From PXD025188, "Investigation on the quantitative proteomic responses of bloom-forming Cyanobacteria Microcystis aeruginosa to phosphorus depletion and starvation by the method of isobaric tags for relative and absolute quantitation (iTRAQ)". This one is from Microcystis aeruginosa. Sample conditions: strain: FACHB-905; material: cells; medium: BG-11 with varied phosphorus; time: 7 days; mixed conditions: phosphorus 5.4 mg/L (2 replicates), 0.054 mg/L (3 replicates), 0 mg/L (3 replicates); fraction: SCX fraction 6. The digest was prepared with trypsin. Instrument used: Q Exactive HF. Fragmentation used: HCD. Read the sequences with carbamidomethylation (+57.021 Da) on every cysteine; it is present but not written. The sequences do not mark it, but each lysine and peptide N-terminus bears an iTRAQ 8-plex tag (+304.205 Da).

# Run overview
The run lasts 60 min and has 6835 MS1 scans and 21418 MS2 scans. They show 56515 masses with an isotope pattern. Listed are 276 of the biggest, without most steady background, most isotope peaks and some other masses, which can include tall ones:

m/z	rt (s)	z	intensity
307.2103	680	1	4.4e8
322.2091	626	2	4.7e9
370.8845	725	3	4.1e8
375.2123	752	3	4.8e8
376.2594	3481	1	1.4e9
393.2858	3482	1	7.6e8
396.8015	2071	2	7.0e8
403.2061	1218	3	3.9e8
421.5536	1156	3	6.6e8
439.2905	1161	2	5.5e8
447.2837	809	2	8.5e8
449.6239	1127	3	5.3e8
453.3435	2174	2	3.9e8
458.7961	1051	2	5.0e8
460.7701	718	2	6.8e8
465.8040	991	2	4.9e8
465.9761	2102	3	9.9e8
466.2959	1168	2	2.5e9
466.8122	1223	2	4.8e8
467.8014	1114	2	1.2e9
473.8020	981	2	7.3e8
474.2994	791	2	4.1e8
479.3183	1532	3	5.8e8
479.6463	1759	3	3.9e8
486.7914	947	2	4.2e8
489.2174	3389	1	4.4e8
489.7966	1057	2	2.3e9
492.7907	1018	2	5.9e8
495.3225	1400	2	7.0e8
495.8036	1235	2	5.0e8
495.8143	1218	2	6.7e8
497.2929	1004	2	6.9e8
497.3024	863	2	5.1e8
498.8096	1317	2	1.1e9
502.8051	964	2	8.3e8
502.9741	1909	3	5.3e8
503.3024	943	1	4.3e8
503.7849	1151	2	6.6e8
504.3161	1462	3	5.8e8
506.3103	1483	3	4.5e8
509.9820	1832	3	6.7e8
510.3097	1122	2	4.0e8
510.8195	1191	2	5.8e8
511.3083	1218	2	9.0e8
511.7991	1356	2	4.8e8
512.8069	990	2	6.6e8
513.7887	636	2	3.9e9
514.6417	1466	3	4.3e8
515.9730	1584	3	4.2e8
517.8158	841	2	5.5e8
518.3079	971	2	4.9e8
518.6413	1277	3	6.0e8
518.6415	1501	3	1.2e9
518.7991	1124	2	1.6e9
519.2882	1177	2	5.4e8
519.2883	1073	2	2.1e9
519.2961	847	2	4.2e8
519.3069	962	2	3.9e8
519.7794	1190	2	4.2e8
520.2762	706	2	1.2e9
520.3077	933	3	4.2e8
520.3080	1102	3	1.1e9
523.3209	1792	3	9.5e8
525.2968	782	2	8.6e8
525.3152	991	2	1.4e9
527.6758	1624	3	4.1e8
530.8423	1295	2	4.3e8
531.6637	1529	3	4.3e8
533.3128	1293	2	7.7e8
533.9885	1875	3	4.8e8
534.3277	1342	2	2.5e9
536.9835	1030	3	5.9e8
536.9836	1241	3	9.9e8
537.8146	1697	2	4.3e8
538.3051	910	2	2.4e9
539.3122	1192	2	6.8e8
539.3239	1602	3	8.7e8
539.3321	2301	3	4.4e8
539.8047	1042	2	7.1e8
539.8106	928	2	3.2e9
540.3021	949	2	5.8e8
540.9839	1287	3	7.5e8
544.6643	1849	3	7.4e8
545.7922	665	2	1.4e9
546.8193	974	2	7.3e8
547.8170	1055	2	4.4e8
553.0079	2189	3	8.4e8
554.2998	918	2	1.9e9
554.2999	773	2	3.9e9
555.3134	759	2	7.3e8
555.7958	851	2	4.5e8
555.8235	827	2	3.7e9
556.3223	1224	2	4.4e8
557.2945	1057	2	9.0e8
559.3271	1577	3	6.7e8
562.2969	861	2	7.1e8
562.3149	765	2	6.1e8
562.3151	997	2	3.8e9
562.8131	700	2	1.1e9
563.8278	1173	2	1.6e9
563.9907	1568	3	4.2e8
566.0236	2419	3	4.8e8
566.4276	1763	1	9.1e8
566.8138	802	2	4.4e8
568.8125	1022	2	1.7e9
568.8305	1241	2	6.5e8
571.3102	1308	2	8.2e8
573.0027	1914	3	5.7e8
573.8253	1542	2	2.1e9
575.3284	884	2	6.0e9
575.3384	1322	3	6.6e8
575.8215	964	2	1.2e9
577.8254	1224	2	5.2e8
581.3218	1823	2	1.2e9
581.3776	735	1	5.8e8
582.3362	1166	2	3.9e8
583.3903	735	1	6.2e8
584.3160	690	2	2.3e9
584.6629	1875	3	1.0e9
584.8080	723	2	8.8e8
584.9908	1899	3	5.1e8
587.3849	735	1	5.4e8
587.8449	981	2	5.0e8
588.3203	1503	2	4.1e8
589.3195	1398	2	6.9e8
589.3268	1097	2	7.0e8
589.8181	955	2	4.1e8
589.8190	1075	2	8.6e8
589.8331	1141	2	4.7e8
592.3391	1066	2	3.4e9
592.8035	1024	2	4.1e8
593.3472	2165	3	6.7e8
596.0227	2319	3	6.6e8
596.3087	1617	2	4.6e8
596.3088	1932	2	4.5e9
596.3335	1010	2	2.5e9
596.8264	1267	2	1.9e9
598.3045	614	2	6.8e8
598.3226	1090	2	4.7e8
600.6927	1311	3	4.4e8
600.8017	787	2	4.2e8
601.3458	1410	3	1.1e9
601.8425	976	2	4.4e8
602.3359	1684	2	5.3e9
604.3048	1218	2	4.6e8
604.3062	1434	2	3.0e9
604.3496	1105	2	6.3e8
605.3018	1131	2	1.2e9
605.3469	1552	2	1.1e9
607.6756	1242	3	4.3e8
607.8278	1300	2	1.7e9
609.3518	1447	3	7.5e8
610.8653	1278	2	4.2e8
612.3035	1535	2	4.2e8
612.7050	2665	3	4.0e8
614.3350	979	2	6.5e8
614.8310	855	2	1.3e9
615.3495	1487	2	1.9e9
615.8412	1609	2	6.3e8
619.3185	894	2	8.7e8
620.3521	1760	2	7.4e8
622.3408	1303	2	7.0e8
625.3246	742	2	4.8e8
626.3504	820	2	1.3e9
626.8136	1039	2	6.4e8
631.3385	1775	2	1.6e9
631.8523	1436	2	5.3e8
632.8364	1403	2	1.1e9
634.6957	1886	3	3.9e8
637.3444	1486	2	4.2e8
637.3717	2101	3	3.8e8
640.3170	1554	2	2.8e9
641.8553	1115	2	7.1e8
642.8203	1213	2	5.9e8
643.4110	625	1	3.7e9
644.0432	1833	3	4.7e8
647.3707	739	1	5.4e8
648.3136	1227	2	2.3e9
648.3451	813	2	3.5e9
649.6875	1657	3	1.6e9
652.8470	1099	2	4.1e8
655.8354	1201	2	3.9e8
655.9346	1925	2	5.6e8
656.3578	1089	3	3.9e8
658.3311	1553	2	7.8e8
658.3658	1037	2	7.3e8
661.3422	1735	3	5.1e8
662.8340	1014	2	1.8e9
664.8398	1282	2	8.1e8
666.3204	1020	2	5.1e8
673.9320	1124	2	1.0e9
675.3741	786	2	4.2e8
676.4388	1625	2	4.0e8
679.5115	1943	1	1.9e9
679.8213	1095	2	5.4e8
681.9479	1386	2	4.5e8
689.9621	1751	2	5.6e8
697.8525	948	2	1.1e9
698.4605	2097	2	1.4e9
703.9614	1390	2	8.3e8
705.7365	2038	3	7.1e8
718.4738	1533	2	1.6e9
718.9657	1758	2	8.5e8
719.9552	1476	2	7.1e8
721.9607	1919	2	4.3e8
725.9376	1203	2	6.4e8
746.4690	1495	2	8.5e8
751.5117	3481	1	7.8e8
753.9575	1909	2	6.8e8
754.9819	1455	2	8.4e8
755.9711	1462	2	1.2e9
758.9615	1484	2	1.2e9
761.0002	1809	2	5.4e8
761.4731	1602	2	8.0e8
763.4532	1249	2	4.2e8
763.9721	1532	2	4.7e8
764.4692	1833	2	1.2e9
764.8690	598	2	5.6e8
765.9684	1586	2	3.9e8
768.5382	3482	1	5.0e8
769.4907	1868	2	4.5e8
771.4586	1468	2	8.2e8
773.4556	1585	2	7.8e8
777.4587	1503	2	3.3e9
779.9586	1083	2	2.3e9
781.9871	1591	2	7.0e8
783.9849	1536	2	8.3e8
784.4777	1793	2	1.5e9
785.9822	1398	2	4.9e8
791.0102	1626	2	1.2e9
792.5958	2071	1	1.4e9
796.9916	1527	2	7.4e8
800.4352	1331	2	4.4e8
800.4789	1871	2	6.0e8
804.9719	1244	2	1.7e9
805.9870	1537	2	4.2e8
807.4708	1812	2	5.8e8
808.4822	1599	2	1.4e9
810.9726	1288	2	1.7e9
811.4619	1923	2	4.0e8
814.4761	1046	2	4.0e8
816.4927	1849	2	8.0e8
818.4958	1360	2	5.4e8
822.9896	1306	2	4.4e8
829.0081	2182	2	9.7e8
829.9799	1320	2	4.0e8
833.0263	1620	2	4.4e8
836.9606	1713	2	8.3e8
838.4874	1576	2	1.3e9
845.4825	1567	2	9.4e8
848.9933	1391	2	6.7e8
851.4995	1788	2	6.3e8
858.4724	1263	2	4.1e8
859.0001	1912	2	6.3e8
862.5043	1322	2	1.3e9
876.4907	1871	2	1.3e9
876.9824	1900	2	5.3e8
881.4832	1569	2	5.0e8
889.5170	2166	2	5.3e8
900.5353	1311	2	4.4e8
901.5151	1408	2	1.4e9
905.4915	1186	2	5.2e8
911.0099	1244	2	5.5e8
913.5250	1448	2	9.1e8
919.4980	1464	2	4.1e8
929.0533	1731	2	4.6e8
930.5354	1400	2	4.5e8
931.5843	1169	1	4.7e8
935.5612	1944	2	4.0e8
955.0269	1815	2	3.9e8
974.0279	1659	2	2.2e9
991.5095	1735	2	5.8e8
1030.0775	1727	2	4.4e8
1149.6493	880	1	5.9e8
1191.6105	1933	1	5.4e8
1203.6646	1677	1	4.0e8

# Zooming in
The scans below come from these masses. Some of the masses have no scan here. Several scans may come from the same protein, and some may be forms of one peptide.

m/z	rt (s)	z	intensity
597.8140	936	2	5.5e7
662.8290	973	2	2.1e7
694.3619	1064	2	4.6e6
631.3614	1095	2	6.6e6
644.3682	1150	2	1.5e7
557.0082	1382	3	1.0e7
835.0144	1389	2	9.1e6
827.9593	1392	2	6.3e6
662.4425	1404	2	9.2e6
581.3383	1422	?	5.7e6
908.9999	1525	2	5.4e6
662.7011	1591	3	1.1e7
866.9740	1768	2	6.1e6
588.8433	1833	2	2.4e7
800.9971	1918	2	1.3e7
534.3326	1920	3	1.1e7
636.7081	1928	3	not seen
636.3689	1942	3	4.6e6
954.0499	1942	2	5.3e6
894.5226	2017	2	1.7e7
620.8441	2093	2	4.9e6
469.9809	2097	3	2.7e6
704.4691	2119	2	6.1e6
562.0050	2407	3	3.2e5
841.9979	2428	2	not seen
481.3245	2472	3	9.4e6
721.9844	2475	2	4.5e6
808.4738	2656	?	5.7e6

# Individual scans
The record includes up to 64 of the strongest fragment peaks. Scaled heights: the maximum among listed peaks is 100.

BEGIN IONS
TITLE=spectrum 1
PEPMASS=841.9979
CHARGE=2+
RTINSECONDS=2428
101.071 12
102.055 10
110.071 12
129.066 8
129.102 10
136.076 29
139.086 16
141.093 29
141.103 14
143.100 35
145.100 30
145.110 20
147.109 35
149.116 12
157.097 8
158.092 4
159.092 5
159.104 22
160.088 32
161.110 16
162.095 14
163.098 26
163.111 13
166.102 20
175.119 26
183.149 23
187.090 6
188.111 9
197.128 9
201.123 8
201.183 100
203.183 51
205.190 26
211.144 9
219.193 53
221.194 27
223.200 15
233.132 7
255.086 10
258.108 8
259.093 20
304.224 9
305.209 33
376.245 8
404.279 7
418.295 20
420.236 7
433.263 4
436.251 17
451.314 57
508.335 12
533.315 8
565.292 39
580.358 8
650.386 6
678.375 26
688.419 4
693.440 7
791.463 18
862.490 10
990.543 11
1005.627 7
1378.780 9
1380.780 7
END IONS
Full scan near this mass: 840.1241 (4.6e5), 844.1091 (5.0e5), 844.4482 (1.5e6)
Interpretation: MEIIAQLEK (0.95)
Marked peaks: 101.071 = imm Q; 102.055 = imm E; 305.209 = tag ion; 436.251 = b1; 451.314 = y1; 565.292 = b2; 580.358 = y2; 650.386 = a3; 678.375 = b3; 693.440 = y3; 791.463 = b4; 862.490 = b5; 990.543 = b6; 1005.627 = y6

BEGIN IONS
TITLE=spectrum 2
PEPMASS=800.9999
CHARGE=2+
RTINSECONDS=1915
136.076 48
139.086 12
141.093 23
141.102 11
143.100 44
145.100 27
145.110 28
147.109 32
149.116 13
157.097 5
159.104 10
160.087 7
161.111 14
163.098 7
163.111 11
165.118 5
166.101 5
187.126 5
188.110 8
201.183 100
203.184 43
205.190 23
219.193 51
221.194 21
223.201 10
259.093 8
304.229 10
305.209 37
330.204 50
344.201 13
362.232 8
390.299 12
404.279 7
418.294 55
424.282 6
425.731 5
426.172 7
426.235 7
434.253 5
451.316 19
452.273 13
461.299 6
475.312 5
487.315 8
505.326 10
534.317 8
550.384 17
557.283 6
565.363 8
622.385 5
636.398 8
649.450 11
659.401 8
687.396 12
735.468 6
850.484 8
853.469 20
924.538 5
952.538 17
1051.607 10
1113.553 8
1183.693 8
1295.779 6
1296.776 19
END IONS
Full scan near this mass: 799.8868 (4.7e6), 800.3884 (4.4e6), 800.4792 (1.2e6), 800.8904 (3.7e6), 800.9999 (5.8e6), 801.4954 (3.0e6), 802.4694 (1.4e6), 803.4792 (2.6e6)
Interpretation: ISFSNVVKV (0.90)
Marked peaks: 305.209 = tag ion; 390.299 = a1; 418.294 = b1; 487.315 = b2-H2O; 505.326 = b2; 550.384 = y2; 649.450 = y3; 853.469 = b5; 924.538 = a6; 952.538 = b6; 1051.607 = b7; 1183.693 = y8

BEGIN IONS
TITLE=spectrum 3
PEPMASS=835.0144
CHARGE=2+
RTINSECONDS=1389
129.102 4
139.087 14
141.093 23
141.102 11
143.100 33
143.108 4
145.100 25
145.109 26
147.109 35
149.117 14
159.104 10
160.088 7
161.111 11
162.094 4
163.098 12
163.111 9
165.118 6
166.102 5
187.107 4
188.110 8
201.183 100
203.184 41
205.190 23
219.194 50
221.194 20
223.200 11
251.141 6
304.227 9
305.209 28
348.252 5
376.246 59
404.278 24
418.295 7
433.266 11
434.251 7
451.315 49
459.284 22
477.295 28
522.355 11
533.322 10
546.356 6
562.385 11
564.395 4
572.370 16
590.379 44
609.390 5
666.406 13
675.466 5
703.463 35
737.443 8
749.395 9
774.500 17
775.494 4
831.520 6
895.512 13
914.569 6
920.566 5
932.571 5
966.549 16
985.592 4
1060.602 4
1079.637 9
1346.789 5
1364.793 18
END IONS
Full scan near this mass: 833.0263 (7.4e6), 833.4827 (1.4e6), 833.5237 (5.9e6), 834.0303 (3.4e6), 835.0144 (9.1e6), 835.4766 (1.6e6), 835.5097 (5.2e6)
Interpretation: ATLIAGTAGSAK (0.90)
Marked peaks: 305.209 = tag ion; 348.252 = a1; 376.246 = b1; 451.315 = y1; 459.284 = b2-H2O; 477.295 = b2; 522.355 = y2; 562.385 = a3; 572.370 = b3-H2O; 590.379 = b3; 609.390 = y3; 666.406 = y4; 675.466 = a4; 703.463 = b4; 737.443 = y5; 774.500 = b5; 831.520 = b6; 895.512 = y7; 914.569 = b7-H2O; 932.571 = b7; 966.549 = y8; 985.592 = b8-H2O; 1079.637 = y9

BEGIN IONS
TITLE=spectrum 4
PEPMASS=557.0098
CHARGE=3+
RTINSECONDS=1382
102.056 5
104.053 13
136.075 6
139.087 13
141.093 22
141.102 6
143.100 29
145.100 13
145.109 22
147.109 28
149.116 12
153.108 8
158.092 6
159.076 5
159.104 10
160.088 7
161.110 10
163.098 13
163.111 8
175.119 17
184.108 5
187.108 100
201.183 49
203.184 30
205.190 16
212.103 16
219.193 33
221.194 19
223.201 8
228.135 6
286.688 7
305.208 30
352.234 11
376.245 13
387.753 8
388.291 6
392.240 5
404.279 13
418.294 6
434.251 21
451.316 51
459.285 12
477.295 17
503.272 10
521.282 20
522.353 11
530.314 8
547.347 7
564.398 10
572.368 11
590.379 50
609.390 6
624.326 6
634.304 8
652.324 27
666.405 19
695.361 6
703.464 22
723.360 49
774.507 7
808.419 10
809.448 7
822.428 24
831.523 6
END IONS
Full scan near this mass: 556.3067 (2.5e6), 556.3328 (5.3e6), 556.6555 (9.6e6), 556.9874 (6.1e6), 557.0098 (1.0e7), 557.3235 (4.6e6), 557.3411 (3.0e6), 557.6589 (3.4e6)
Same neutral mass as scan 3, in a different charge state and at about the same time. Recurring here: scan 3's b3, b4, b5, b6, y1, y2, y3 and y4.
Interpretation: ATLIAGTAGSAK (0.90)
Marked peaks: 305.208 = tag ion; 376.245 = b1; 451.316 = y1; 459.285 = b2-H2O; 477.295 = b2; 522.353 = y2; 572.368 = b3-H2O; 590.379 = b3; 609.390 = y3; 666.405 = y4; 703.464 = b4; 774.507 = b5; 831.523 = b6

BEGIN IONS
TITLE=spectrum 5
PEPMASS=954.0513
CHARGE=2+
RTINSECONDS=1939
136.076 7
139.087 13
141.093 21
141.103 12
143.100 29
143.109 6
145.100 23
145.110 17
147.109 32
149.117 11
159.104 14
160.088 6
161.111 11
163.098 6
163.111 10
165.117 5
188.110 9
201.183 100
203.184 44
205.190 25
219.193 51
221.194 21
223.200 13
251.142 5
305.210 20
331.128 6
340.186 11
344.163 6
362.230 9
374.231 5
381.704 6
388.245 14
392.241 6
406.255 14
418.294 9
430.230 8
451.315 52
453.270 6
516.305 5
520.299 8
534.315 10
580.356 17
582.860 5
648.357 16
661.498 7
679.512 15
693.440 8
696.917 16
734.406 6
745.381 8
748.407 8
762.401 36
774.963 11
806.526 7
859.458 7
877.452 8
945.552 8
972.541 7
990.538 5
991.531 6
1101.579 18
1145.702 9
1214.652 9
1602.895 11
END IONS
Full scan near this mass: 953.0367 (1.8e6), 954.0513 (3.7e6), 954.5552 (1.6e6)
Interpretation: TQNNPLELIEK (0.99)
Marked peaks: 305.210 = tag ion; 340.186 = internal PLE; 406.255 = b1; 451.315 = y1; 453.270 = internal PLEL; 516.305 = b2-H2O; 534.315 = b2; 580.356 = y2; 648.357 = b3; 693.440 = y3; 734.406 = a4; 745.381 = b4-NH3; 762.401 = b4; 806.526 = y4; 859.458 = b5; 972.541 = b6; 1101.579 = b7; 1145.702 = y7; 1214.652 = b8

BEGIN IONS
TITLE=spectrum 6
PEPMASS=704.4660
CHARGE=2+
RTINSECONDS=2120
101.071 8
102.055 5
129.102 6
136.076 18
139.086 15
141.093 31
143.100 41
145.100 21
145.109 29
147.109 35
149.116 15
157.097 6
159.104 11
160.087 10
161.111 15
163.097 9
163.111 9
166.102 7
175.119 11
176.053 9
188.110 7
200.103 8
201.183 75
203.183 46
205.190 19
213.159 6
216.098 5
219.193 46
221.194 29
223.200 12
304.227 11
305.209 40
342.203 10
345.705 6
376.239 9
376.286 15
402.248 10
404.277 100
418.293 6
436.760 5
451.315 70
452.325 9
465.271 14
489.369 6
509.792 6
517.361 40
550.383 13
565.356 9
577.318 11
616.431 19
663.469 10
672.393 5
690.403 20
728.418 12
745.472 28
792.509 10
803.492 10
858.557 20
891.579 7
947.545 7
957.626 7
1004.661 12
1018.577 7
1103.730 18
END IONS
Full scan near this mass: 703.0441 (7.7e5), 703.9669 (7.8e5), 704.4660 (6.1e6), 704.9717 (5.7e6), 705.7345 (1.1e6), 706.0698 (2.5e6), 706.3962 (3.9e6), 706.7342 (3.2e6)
Interpretation: VLVELVK (0.90)
Marked peaks: 102.055 = imm E; 305.209 = tag ion; 342.203 = internal LVE; 376.286 = a1; 404.277 = b1; 451.315 = y1; 489.369 = a2; 517.361 = b2; 550.383 = y2; 616.431 = b3; 663.469 = y3; 745.472 = b4; 792.509 = y4; 858.557 = b5; 891.579 = y5; 957.626 = b6; 1004.661 = y6

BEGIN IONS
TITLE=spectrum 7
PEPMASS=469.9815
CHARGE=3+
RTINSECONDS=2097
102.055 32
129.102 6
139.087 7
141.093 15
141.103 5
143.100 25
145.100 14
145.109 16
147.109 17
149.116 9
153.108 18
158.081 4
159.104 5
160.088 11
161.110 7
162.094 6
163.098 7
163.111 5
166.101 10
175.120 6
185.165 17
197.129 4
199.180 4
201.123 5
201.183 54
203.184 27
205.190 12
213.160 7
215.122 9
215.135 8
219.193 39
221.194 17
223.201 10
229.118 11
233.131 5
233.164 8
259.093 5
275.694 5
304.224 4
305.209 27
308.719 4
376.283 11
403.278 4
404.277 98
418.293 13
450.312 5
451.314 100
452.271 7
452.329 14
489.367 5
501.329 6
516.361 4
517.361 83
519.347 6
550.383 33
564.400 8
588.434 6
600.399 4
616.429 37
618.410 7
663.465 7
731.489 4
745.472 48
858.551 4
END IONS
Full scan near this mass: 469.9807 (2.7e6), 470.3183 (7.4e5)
The same neutral mass as scan 6, in a different charge state and at about the same time. The peaks in common include that scan's b1, b2, b3, b4, b5, y1, y2 and y3.
Interpretation: VLVELVK (0.99)
Marked peaks: 102.055 = imm E; 185.165 = internal LV-CO; 201.123 = internal VE-CO; 213.160 = internal LV; 229.118 = internal VE; 275.694 = y2^2; 305.209 = tag ion; 376.283 = a1; 404.277 = b1; 451.314 = y1; 489.367 = a2; 517.361 = b2; 550.383 = y2; 588.434 = a3; 616.429 = b3; 663.465 = y3; 745.472 = b4; 858.551 = b5

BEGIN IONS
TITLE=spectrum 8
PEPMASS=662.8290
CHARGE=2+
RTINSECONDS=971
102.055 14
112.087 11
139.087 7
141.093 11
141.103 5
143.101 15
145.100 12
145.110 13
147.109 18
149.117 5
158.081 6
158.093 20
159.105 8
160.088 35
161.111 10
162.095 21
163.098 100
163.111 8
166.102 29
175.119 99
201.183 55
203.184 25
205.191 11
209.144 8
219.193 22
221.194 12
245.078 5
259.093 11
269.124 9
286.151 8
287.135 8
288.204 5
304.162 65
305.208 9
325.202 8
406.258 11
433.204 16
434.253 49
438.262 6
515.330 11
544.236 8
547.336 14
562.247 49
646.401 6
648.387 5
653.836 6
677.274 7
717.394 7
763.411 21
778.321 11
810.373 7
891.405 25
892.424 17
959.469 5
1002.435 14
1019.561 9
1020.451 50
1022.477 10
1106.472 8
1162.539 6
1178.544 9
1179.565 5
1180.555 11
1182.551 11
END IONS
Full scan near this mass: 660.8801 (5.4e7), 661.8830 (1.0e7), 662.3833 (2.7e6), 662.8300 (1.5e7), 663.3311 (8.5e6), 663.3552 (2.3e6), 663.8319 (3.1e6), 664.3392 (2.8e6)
Interpretation: ELTDEEER (0.99)
Marked peaks: 102.055 = imm E; 112.087 = imm R-NH3; 158.093 = y1-NH3; 175.119 = y1; 286.151 = y2-H2O; 287.135 = y2-NH3; 304.162 = y2; 406.258 = a1; 433.204 = y3; 434.253 = b1; 544.236 = y4-H2O; 547.336 = b2; 562.247 = y4; 648.387 = b3; 677.274 = y5; 763.411 = b4; 778.321 = y6; 891.405 = y7

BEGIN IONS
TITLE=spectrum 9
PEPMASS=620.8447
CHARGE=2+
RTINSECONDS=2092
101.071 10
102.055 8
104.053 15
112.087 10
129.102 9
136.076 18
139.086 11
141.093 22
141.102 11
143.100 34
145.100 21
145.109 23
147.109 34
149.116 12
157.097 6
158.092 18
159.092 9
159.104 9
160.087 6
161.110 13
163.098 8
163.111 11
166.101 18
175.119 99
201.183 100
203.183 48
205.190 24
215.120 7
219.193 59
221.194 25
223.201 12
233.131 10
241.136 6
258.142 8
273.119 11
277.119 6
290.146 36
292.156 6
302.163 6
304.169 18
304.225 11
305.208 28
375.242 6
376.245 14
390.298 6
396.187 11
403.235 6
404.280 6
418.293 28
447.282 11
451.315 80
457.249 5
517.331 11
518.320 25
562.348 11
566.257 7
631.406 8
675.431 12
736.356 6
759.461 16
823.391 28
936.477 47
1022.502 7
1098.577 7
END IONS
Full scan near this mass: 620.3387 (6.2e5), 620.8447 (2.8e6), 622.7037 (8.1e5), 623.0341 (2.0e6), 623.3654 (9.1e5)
Interpretation: LSGLFEDR (0.99)
Marked peaks: 102.055 = imm E; 112.087 = imm R-NH3; 158.092 = y1-NH3; 175.119 = y1; 258.142 = internal SGL; 273.119 = y2-NH3; 290.146 = y2; 390.298 = a1; 418.293 = b1; 562.348 = b3; 566.257 = y4; 675.431 = b4; 736.356 = y6; 823.391 = y7

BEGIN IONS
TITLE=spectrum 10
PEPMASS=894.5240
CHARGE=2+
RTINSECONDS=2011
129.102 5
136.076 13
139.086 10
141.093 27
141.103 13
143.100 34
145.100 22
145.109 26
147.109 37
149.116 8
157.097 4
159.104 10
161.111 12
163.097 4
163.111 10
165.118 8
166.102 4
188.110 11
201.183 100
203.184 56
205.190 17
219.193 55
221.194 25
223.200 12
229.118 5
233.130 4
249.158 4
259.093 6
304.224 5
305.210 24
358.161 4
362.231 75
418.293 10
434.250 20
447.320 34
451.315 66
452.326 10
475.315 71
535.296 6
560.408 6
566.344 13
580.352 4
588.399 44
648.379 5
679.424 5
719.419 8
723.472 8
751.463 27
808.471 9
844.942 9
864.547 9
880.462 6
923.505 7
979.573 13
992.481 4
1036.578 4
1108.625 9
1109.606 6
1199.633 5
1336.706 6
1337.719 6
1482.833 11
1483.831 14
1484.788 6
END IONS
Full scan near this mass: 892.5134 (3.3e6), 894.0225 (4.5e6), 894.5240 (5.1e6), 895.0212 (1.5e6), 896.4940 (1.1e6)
Interpretation: GIIYIDEIDK as its M+1 isotope (0.99)
Marked peaks: 136.076 = imm Y; 305.210 = tag ion; 358.161 = internal IDE; 362.231 = b1; 447.320 = a2; 451.315 = y1; 475.315 = b2; 560.408 = a3; 566.344 = y2; 588.399 = b3; 679.424 = y3; 723.472 = a4; 751.463 = b4; 808.471 = y4; 864.547 = b5; 923.505 = y5; 979.573 = b6; 1036.578 = y6; 1108.625 = b7; 1199.633 = y7; 1336.706 = b9; 1337.719 = b9+i

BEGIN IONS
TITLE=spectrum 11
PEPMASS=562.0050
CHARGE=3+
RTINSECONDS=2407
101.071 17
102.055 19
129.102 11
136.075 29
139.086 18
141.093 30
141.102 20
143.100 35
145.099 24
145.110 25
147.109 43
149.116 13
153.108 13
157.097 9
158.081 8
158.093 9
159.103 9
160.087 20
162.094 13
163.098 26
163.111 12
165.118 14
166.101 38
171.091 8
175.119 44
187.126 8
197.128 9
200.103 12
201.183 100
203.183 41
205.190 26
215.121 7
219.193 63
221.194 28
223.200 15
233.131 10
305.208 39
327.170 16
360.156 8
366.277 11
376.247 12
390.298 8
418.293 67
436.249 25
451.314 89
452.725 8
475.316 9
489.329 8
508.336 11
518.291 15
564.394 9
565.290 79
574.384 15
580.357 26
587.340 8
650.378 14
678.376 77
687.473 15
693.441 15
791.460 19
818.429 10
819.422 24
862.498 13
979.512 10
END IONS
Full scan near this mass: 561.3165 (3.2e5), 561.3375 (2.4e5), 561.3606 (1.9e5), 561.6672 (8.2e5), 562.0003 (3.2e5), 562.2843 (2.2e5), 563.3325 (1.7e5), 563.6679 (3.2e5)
Interpretation: MEIIAQLEK as its M+1 isotope (0.99)
Marked peaks: 101.071 = imm Q; 102.055 = imm E; 305.208 = tag ion; 436.249 = b1; 451.314 = y1; 565.290 = b2; 580.357 = y2; 650.378 = a3; 678.376 = b3; 693.441 = y3; 791.460 = b4; 862.498 = b5

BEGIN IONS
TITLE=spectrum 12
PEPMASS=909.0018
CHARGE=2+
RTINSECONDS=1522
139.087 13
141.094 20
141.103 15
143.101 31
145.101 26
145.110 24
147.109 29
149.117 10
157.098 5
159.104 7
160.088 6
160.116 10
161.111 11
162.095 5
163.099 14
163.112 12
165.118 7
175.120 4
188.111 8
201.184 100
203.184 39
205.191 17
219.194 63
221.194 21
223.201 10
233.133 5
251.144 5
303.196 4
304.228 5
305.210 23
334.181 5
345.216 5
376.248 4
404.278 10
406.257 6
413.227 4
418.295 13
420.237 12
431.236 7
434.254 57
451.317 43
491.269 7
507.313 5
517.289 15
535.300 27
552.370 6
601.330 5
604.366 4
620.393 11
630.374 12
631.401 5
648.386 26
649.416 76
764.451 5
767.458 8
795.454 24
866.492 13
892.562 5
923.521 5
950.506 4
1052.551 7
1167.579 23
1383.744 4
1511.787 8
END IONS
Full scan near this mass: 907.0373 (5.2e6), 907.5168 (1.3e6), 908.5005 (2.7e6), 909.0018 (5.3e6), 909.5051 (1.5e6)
Interpretation: ETLFAGEDPTK as its M+1 isotope (0.99)
Marked peaks: 305.210 = tag ion; 406.257 = a1; 434.254 = b1; 451.317 = y1; 517.289 = b2-H2O; 535.300 = b2; 552.370 = y2; 620.393 = a3; 630.374 = b3-H2O; 631.401 = y3-H2O; 648.386 = b3; 649.416 = y3; 764.451 = y4; 767.458 = a4; 795.454 = b4; 866.492 = b5; 950.506 = y6; 1052.551 = b7; 1167.579 = b8

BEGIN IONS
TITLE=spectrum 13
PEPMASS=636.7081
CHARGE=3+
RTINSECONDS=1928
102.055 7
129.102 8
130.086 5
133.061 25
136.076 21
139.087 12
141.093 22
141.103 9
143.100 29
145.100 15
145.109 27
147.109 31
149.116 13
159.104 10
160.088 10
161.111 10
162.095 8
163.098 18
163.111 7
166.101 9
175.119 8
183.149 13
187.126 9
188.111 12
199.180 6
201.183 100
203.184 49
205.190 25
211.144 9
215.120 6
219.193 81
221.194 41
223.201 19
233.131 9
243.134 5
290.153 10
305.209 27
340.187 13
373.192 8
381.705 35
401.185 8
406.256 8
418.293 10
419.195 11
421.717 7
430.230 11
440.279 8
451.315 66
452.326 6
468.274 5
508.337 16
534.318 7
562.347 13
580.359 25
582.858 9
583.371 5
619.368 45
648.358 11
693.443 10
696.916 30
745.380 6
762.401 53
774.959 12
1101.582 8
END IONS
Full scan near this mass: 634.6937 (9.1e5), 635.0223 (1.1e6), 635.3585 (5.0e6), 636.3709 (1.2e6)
Interpretation: TQNNPLELIEK as its M+1 isotope (0.99)
Marked peaks: 102.055 = imm E; 305.209 = tag ion; 406.256 = b1; 451.315 = y1; 534.318 = b2; 562.347 = y2-H2O; 580.359 = y2; 648.358 = b3; 693.443 = y3; 745.380 = b4-NH3; 762.401 = b4; 1101.582 = b7

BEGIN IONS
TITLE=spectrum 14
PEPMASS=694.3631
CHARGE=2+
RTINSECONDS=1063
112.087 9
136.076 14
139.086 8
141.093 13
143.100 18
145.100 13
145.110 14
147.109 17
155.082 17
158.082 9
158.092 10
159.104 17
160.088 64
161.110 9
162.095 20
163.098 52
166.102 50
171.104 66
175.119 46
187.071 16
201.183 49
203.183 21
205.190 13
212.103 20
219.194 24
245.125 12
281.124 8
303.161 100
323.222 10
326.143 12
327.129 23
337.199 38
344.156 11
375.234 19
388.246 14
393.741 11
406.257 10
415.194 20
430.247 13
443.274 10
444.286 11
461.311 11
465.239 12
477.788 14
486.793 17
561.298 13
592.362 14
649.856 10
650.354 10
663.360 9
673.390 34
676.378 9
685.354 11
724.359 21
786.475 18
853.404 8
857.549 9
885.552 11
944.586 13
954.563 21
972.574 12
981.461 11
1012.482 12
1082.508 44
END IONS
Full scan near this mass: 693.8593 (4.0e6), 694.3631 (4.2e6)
Interpretation: TQEYGEISR as its M+1 isotope (0.99)
Marked peaks: 112.087 = imm R-NH3; 136.076 = imm Y; 158.092 = y1-NH3; 175.119 = y1; 245.125 = y2-NH3; 375.234 = y3; 406.257 = b1; 561.298 = y5; 663.360 = b3; 685.354 = parent-NH3^2; 724.359 = y6; 853.404 = y7; 981.461 = y8; 1012.482 = b6

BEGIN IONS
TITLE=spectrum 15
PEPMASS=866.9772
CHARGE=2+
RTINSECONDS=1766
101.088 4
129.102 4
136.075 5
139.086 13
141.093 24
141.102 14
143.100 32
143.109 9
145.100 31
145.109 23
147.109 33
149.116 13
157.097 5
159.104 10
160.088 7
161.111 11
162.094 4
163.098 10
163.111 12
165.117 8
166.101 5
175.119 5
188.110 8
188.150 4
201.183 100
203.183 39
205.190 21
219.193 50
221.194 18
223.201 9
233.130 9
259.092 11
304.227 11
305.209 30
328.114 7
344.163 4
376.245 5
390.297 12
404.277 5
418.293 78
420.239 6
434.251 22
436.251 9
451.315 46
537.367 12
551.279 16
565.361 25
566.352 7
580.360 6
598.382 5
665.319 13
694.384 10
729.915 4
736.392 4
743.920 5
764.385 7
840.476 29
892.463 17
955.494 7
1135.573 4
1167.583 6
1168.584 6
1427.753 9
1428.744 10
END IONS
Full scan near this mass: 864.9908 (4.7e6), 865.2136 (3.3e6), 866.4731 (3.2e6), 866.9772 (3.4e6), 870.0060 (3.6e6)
Interpretation: MDNVQLEFK as its M+1 isotope (0.85) or none of these (0.15)
Marked peaks: 305.209 = tag ion; 436.251 = b1; 451.315 = y1; 551.279 = b2; 598.382 = y2; 665.319 = b3; 736.392 = a4; 764.385 = b4

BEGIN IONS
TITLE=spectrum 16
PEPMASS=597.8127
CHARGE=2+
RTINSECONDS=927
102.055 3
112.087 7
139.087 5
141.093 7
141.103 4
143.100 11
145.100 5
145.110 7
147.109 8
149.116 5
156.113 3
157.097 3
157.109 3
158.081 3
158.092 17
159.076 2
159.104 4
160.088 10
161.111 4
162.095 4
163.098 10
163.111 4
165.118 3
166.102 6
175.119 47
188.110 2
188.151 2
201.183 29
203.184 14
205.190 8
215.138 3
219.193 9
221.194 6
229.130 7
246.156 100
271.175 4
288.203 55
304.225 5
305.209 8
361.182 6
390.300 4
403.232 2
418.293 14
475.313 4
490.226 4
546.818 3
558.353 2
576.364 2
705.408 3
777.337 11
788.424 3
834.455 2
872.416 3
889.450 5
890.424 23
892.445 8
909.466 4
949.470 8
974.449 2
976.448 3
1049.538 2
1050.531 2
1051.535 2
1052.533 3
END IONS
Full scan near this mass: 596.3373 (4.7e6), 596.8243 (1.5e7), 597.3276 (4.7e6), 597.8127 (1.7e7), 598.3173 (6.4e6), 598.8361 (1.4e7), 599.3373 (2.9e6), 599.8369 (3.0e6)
Interpretation: LGTEEDAR (0.99)
Marked peaks: 102.055 = imm E; 112.087 = imm R-NH3; 157.109 = y1-H2O; 158.092 = y1-NH3; 159.076 = internal GT; 175.119 = y1; 229.130 = y2-NH3; 246.156 = y2; 361.182 = y3; 390.300 = a1; 418.293 = b1; 475.313 = b2; 490.226 = y4; 558.353 = b3-H2O; 576.364 = b3; 705.408 = b4; 777.337 = y7; 834.455 = b5; 949.470 = b6

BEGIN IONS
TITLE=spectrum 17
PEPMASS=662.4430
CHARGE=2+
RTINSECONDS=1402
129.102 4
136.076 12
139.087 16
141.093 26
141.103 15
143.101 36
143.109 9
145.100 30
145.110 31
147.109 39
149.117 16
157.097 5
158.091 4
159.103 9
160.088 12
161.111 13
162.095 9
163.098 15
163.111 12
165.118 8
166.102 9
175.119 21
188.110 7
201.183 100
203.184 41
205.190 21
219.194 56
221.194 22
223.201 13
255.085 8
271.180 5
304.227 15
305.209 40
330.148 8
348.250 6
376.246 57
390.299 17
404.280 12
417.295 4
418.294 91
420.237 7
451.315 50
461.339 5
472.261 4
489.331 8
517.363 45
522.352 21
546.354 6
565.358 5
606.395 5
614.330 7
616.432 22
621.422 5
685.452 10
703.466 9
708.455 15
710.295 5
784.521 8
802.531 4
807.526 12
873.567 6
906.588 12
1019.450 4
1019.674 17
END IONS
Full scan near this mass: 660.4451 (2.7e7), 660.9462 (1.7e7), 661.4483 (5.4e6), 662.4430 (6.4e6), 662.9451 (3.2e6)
Interpretation: LVVSVAK (0.99)
Marked peaks: 305.209 = tag ion; 390.299 = a1; 418.294 = b1; 451.315 = y1; 517.363 = b2; 522.352 = y2; 616.432 = b3; 621.422 = y3; 685.452 = b4-H2O; 703.466 = b4; 708.455 = y4; 784.521 = b5-H2O; 802.531 = b5; 807.526 = y5; 873.567 = b6; 906.588 = y6

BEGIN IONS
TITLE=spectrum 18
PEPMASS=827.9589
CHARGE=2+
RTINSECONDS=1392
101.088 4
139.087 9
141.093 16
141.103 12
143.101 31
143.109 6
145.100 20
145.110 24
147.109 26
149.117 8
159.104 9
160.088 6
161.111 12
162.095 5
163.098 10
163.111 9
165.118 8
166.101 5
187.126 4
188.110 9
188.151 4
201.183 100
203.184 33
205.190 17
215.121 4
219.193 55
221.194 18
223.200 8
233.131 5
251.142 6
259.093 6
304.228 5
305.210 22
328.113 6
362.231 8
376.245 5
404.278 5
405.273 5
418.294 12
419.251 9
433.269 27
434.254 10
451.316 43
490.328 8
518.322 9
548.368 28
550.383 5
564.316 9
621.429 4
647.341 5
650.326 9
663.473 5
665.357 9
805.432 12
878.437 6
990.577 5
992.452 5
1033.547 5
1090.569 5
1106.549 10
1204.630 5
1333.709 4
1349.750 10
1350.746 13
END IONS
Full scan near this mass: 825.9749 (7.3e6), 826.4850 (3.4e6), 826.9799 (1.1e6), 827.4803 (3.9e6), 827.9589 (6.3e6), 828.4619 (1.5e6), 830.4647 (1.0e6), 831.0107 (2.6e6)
Interpretation: QMTPDDLVK (0.90)
Marked peaks: 305.210 = tag ion; 405.273 = a1; 433.269 = b1; 451.316 = y1; 550.383 = y2; 564.316 = b2; 647.341 = b3-H2O; 663.473 = y3; 665.357 = b3; 990.577 = y6; 992.452 = b6; 1204.630 = b8

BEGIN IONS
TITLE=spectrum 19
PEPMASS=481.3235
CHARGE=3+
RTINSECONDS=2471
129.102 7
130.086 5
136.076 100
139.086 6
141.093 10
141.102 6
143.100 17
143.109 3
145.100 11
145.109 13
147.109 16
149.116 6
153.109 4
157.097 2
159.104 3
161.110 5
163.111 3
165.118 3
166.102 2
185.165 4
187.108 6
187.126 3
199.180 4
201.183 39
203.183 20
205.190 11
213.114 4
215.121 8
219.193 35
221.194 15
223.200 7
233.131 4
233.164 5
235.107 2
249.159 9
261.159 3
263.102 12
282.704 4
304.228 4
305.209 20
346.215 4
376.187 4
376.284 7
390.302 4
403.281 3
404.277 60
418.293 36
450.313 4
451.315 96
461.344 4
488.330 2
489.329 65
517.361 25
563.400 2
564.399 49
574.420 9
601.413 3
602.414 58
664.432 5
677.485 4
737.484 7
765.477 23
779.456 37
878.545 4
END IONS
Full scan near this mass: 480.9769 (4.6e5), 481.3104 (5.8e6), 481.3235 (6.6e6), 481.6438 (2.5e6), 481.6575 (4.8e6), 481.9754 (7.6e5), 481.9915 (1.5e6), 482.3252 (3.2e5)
Interpretation: LALYILK (0.75) or none of these (0.25)
Marked peaks: 136.076 = imm Y; 282.704 = y2^2; 305.209 = tag ion; 390.302 = a1; 418.293 = b1; 451.315 = y1; 489.329 = b2; 564.399 = y2; 574.420 = a3; 602.414 = b3; 677.485 = y3; 737.484 = a4; 765.477 = b4

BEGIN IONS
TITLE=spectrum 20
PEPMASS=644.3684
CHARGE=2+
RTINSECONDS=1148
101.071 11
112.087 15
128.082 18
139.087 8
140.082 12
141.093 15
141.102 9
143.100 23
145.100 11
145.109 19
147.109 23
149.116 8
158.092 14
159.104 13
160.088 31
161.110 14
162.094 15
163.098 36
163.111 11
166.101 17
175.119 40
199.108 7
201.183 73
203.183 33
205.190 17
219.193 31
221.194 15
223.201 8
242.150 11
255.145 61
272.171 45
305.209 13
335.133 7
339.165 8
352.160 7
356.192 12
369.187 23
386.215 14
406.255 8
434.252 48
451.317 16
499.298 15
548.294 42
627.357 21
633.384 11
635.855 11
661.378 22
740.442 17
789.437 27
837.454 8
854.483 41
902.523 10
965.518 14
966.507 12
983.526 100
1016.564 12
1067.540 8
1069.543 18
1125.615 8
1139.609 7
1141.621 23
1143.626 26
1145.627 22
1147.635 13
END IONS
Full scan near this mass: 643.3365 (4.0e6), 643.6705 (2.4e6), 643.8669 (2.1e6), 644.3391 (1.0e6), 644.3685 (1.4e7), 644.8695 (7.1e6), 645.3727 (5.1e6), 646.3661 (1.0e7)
Interpretation: ENIQLNPR (0.99)
Marked peaks: 101.071 = imm Q; 112.087 = imm R-NH3; 158.092 = y1-NH3; 175.119 = y1; 255.145 = y2-NH3; 272.171 = y2; 356.192 = internal NIQ; 369.187 = y3-NH3; 386.215 = y3; 406.255 = a1; 434.252 = b1; 499.298 = y4; 548.294 = b2; 627.357 = y5; 633.384 = a3; 635.855 = parent-NH3^2; 661.378 = b3; 740.442 = y6; 789.437 = b4; 837.454 = y7-NH3; 854.483 = y7; 902.523 = b5; 1016.564 = b6

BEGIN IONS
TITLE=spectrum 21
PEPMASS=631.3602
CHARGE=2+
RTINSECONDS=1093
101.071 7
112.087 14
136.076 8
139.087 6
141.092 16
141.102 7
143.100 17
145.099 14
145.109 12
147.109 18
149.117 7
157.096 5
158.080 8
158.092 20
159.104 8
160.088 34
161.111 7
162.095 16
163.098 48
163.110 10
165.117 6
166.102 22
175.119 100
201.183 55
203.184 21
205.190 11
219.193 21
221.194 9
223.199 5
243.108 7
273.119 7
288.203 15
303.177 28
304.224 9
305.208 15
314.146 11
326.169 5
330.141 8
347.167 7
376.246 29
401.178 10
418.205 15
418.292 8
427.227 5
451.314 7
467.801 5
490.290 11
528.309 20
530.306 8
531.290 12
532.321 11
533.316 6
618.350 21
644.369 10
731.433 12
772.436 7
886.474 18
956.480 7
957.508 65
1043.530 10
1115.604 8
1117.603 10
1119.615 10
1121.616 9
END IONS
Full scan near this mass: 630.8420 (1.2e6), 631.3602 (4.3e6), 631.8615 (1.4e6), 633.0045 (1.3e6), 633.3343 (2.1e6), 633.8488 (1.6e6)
Interpretation: ANQIIAGDR (0.99)
Marked peaks: 101.071 = imm Q; 112.087 = imm R-NH3; 158.092 = y1-NH3; 175.119 = y1; 273.119 = y2-NH3; 330.141 = y3-NH3; 347.167 = y3; 376.246 = b1; 401.178 = y4-NH3; 418.205 = y4; 490.290 = b2; 531.290 = y5; 618.350 = b3; 644.369 = y6; 731.433 = b4; 772.436 = y7; 886.474 = y8

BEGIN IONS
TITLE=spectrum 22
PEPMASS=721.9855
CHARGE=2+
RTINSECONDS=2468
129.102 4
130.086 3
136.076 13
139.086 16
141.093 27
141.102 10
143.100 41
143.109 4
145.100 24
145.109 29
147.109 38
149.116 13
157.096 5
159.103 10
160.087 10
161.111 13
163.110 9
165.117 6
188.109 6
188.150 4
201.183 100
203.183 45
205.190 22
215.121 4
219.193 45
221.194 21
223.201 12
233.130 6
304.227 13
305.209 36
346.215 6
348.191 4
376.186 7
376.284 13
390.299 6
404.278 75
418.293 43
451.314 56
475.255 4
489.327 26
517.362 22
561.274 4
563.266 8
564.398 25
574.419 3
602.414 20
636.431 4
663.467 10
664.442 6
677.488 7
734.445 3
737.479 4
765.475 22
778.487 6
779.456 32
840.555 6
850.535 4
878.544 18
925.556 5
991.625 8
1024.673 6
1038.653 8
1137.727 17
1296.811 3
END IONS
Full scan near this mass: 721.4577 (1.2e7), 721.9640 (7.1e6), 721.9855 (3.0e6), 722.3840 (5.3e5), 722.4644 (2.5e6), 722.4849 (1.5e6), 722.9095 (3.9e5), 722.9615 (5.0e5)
Interpretation: LALYILK as its M+1 isotope (0.99)
Marked peaks: 136.076 = imm Y; 305.209 = tag ion; 348.191 = internal ALY; 390.299 = a1; 418.293 = b1; 451.314 = y1; 489.327 = b2; 564.398 = y2; 574.419 = a3; 602.414 = b3; 677.488 = y3; 737.479 = a4; 765.475 = b4; 1024.673 = y6

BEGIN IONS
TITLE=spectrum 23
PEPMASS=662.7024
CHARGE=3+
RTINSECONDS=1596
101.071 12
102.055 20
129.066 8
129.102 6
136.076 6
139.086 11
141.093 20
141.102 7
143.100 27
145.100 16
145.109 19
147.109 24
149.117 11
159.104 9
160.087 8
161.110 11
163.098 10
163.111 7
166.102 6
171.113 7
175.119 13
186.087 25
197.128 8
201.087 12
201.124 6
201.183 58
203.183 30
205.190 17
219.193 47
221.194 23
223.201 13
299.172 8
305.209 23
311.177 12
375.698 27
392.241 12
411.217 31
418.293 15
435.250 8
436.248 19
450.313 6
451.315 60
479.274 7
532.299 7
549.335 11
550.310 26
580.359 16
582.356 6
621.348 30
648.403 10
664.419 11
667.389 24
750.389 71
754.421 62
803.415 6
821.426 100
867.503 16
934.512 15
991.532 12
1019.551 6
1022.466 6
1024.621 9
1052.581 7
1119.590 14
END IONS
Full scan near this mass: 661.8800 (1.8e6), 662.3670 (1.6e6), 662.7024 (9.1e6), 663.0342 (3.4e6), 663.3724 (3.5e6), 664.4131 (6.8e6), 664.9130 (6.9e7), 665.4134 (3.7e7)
Interpretation: no confident match

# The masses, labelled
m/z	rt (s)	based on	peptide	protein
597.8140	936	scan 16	LGTEEDAR	Protease (B0JXC4)
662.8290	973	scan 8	ELTDEEER	Protease (B0JXC4)
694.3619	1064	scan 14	TQEYGEISR as its M+1 isotope	kaiC
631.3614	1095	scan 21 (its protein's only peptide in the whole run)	ANQIIAGDR	bioB (rests on one peptide)
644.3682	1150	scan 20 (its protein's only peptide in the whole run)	ENIQLNPR	GmrSD restriction endonucleases N-terminal domain-containing protein (B0JW59) (rests on one peptide)
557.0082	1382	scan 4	ATLIAGTAGSAK	kaiC
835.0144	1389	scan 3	ATLIAGTAGSAK	kaiC
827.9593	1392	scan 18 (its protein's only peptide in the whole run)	QMTPDDLVK	clpX (rests on one peptide)
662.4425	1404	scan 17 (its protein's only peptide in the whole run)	LVVSVAK	RNA polymerase sigma factor (B0JRK7) (rests on one peptide)
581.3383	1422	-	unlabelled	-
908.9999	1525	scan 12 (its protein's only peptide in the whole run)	ETLFAGEDPTK as its M+1 isotope	arsenite-transporting ATPase (B0JNW1) (rests on one peptide)
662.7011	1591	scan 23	unlabelled	-
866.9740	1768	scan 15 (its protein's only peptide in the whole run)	MDNVQLEFK as its M+1 isotope	clpX (rests on one peptide)
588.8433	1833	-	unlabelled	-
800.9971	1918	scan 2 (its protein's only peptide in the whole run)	ISFSNVVKV	arsenite-transporting ATPase (B0JNW1) (rests on one peptide)
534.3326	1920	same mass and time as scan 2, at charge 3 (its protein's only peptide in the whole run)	ISFSNVVKV	arsenite-transporting ATPase (B0JNW1) (rests on one peptide)
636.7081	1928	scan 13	TQNNPLELIEK as its M+1 isotope	kaiC
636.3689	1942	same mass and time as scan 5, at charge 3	TQNNPLELIEK	kaiC
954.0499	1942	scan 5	TQNNPLELIEK	kaiC
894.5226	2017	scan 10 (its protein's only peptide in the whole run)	GIIYIDEIDK as its M+1 isotope	clpX (rests on one peptide)
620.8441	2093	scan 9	LSGLFEDR	kaiC
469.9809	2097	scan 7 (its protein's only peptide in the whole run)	VLVELVK	Fumarate reductase iron-sulfur subunit (B0JU01) (rests on one peptide)
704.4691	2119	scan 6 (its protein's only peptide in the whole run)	VLVELVK	Fumarate reductase iron-sulfur subunit (B0JU01) (rests on one peptide)
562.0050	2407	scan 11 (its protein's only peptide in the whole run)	MEIIAQLEK as its M+1 isotope	ABC-transporter ATP-binding protein (B0JV26) (rests on one peptide)
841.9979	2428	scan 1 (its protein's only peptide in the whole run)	MEIIAQLEK	ABC-transporter ATP-binding protein (B0JV26) (rests on one peptide)
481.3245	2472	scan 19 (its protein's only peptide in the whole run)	LALYILK (uncertain)	recR, if the peptide is right (rests on one peptide)
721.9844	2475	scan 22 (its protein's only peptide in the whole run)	LALYILK as its M+1 isotope	recR (rests on one peptide)
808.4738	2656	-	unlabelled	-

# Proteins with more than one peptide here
- Scans 2 and 12: 2 peptides of arsenite-transporting ATPase (MAE_37190, B0JNW1). These scans cover residues 298-308 and 382-390 of its 390 residues.
- Scans 3, 4, 5, 9, 13 and 14: 4 peptides of non-specific serine/threonine protein kinase (kaiC, B0JQ11). These scans cover residues 2-12, 33-44, 177-185 and 498-505 of its 506 residues.
- Scans 8 and 16: 2 peptides of Protease (MAE_19290, B0JXC4). These scans cover residues 145-152 and 203-210 of its 273 residues.
- Scans 10, 15 and 18: 3 peptides of ATP-dependent Clp protease ATP-binding subunit ClpX (clpX, B0JL96). These scans cover residues 199-208, 309-317 and 363-371 of its 444 residues.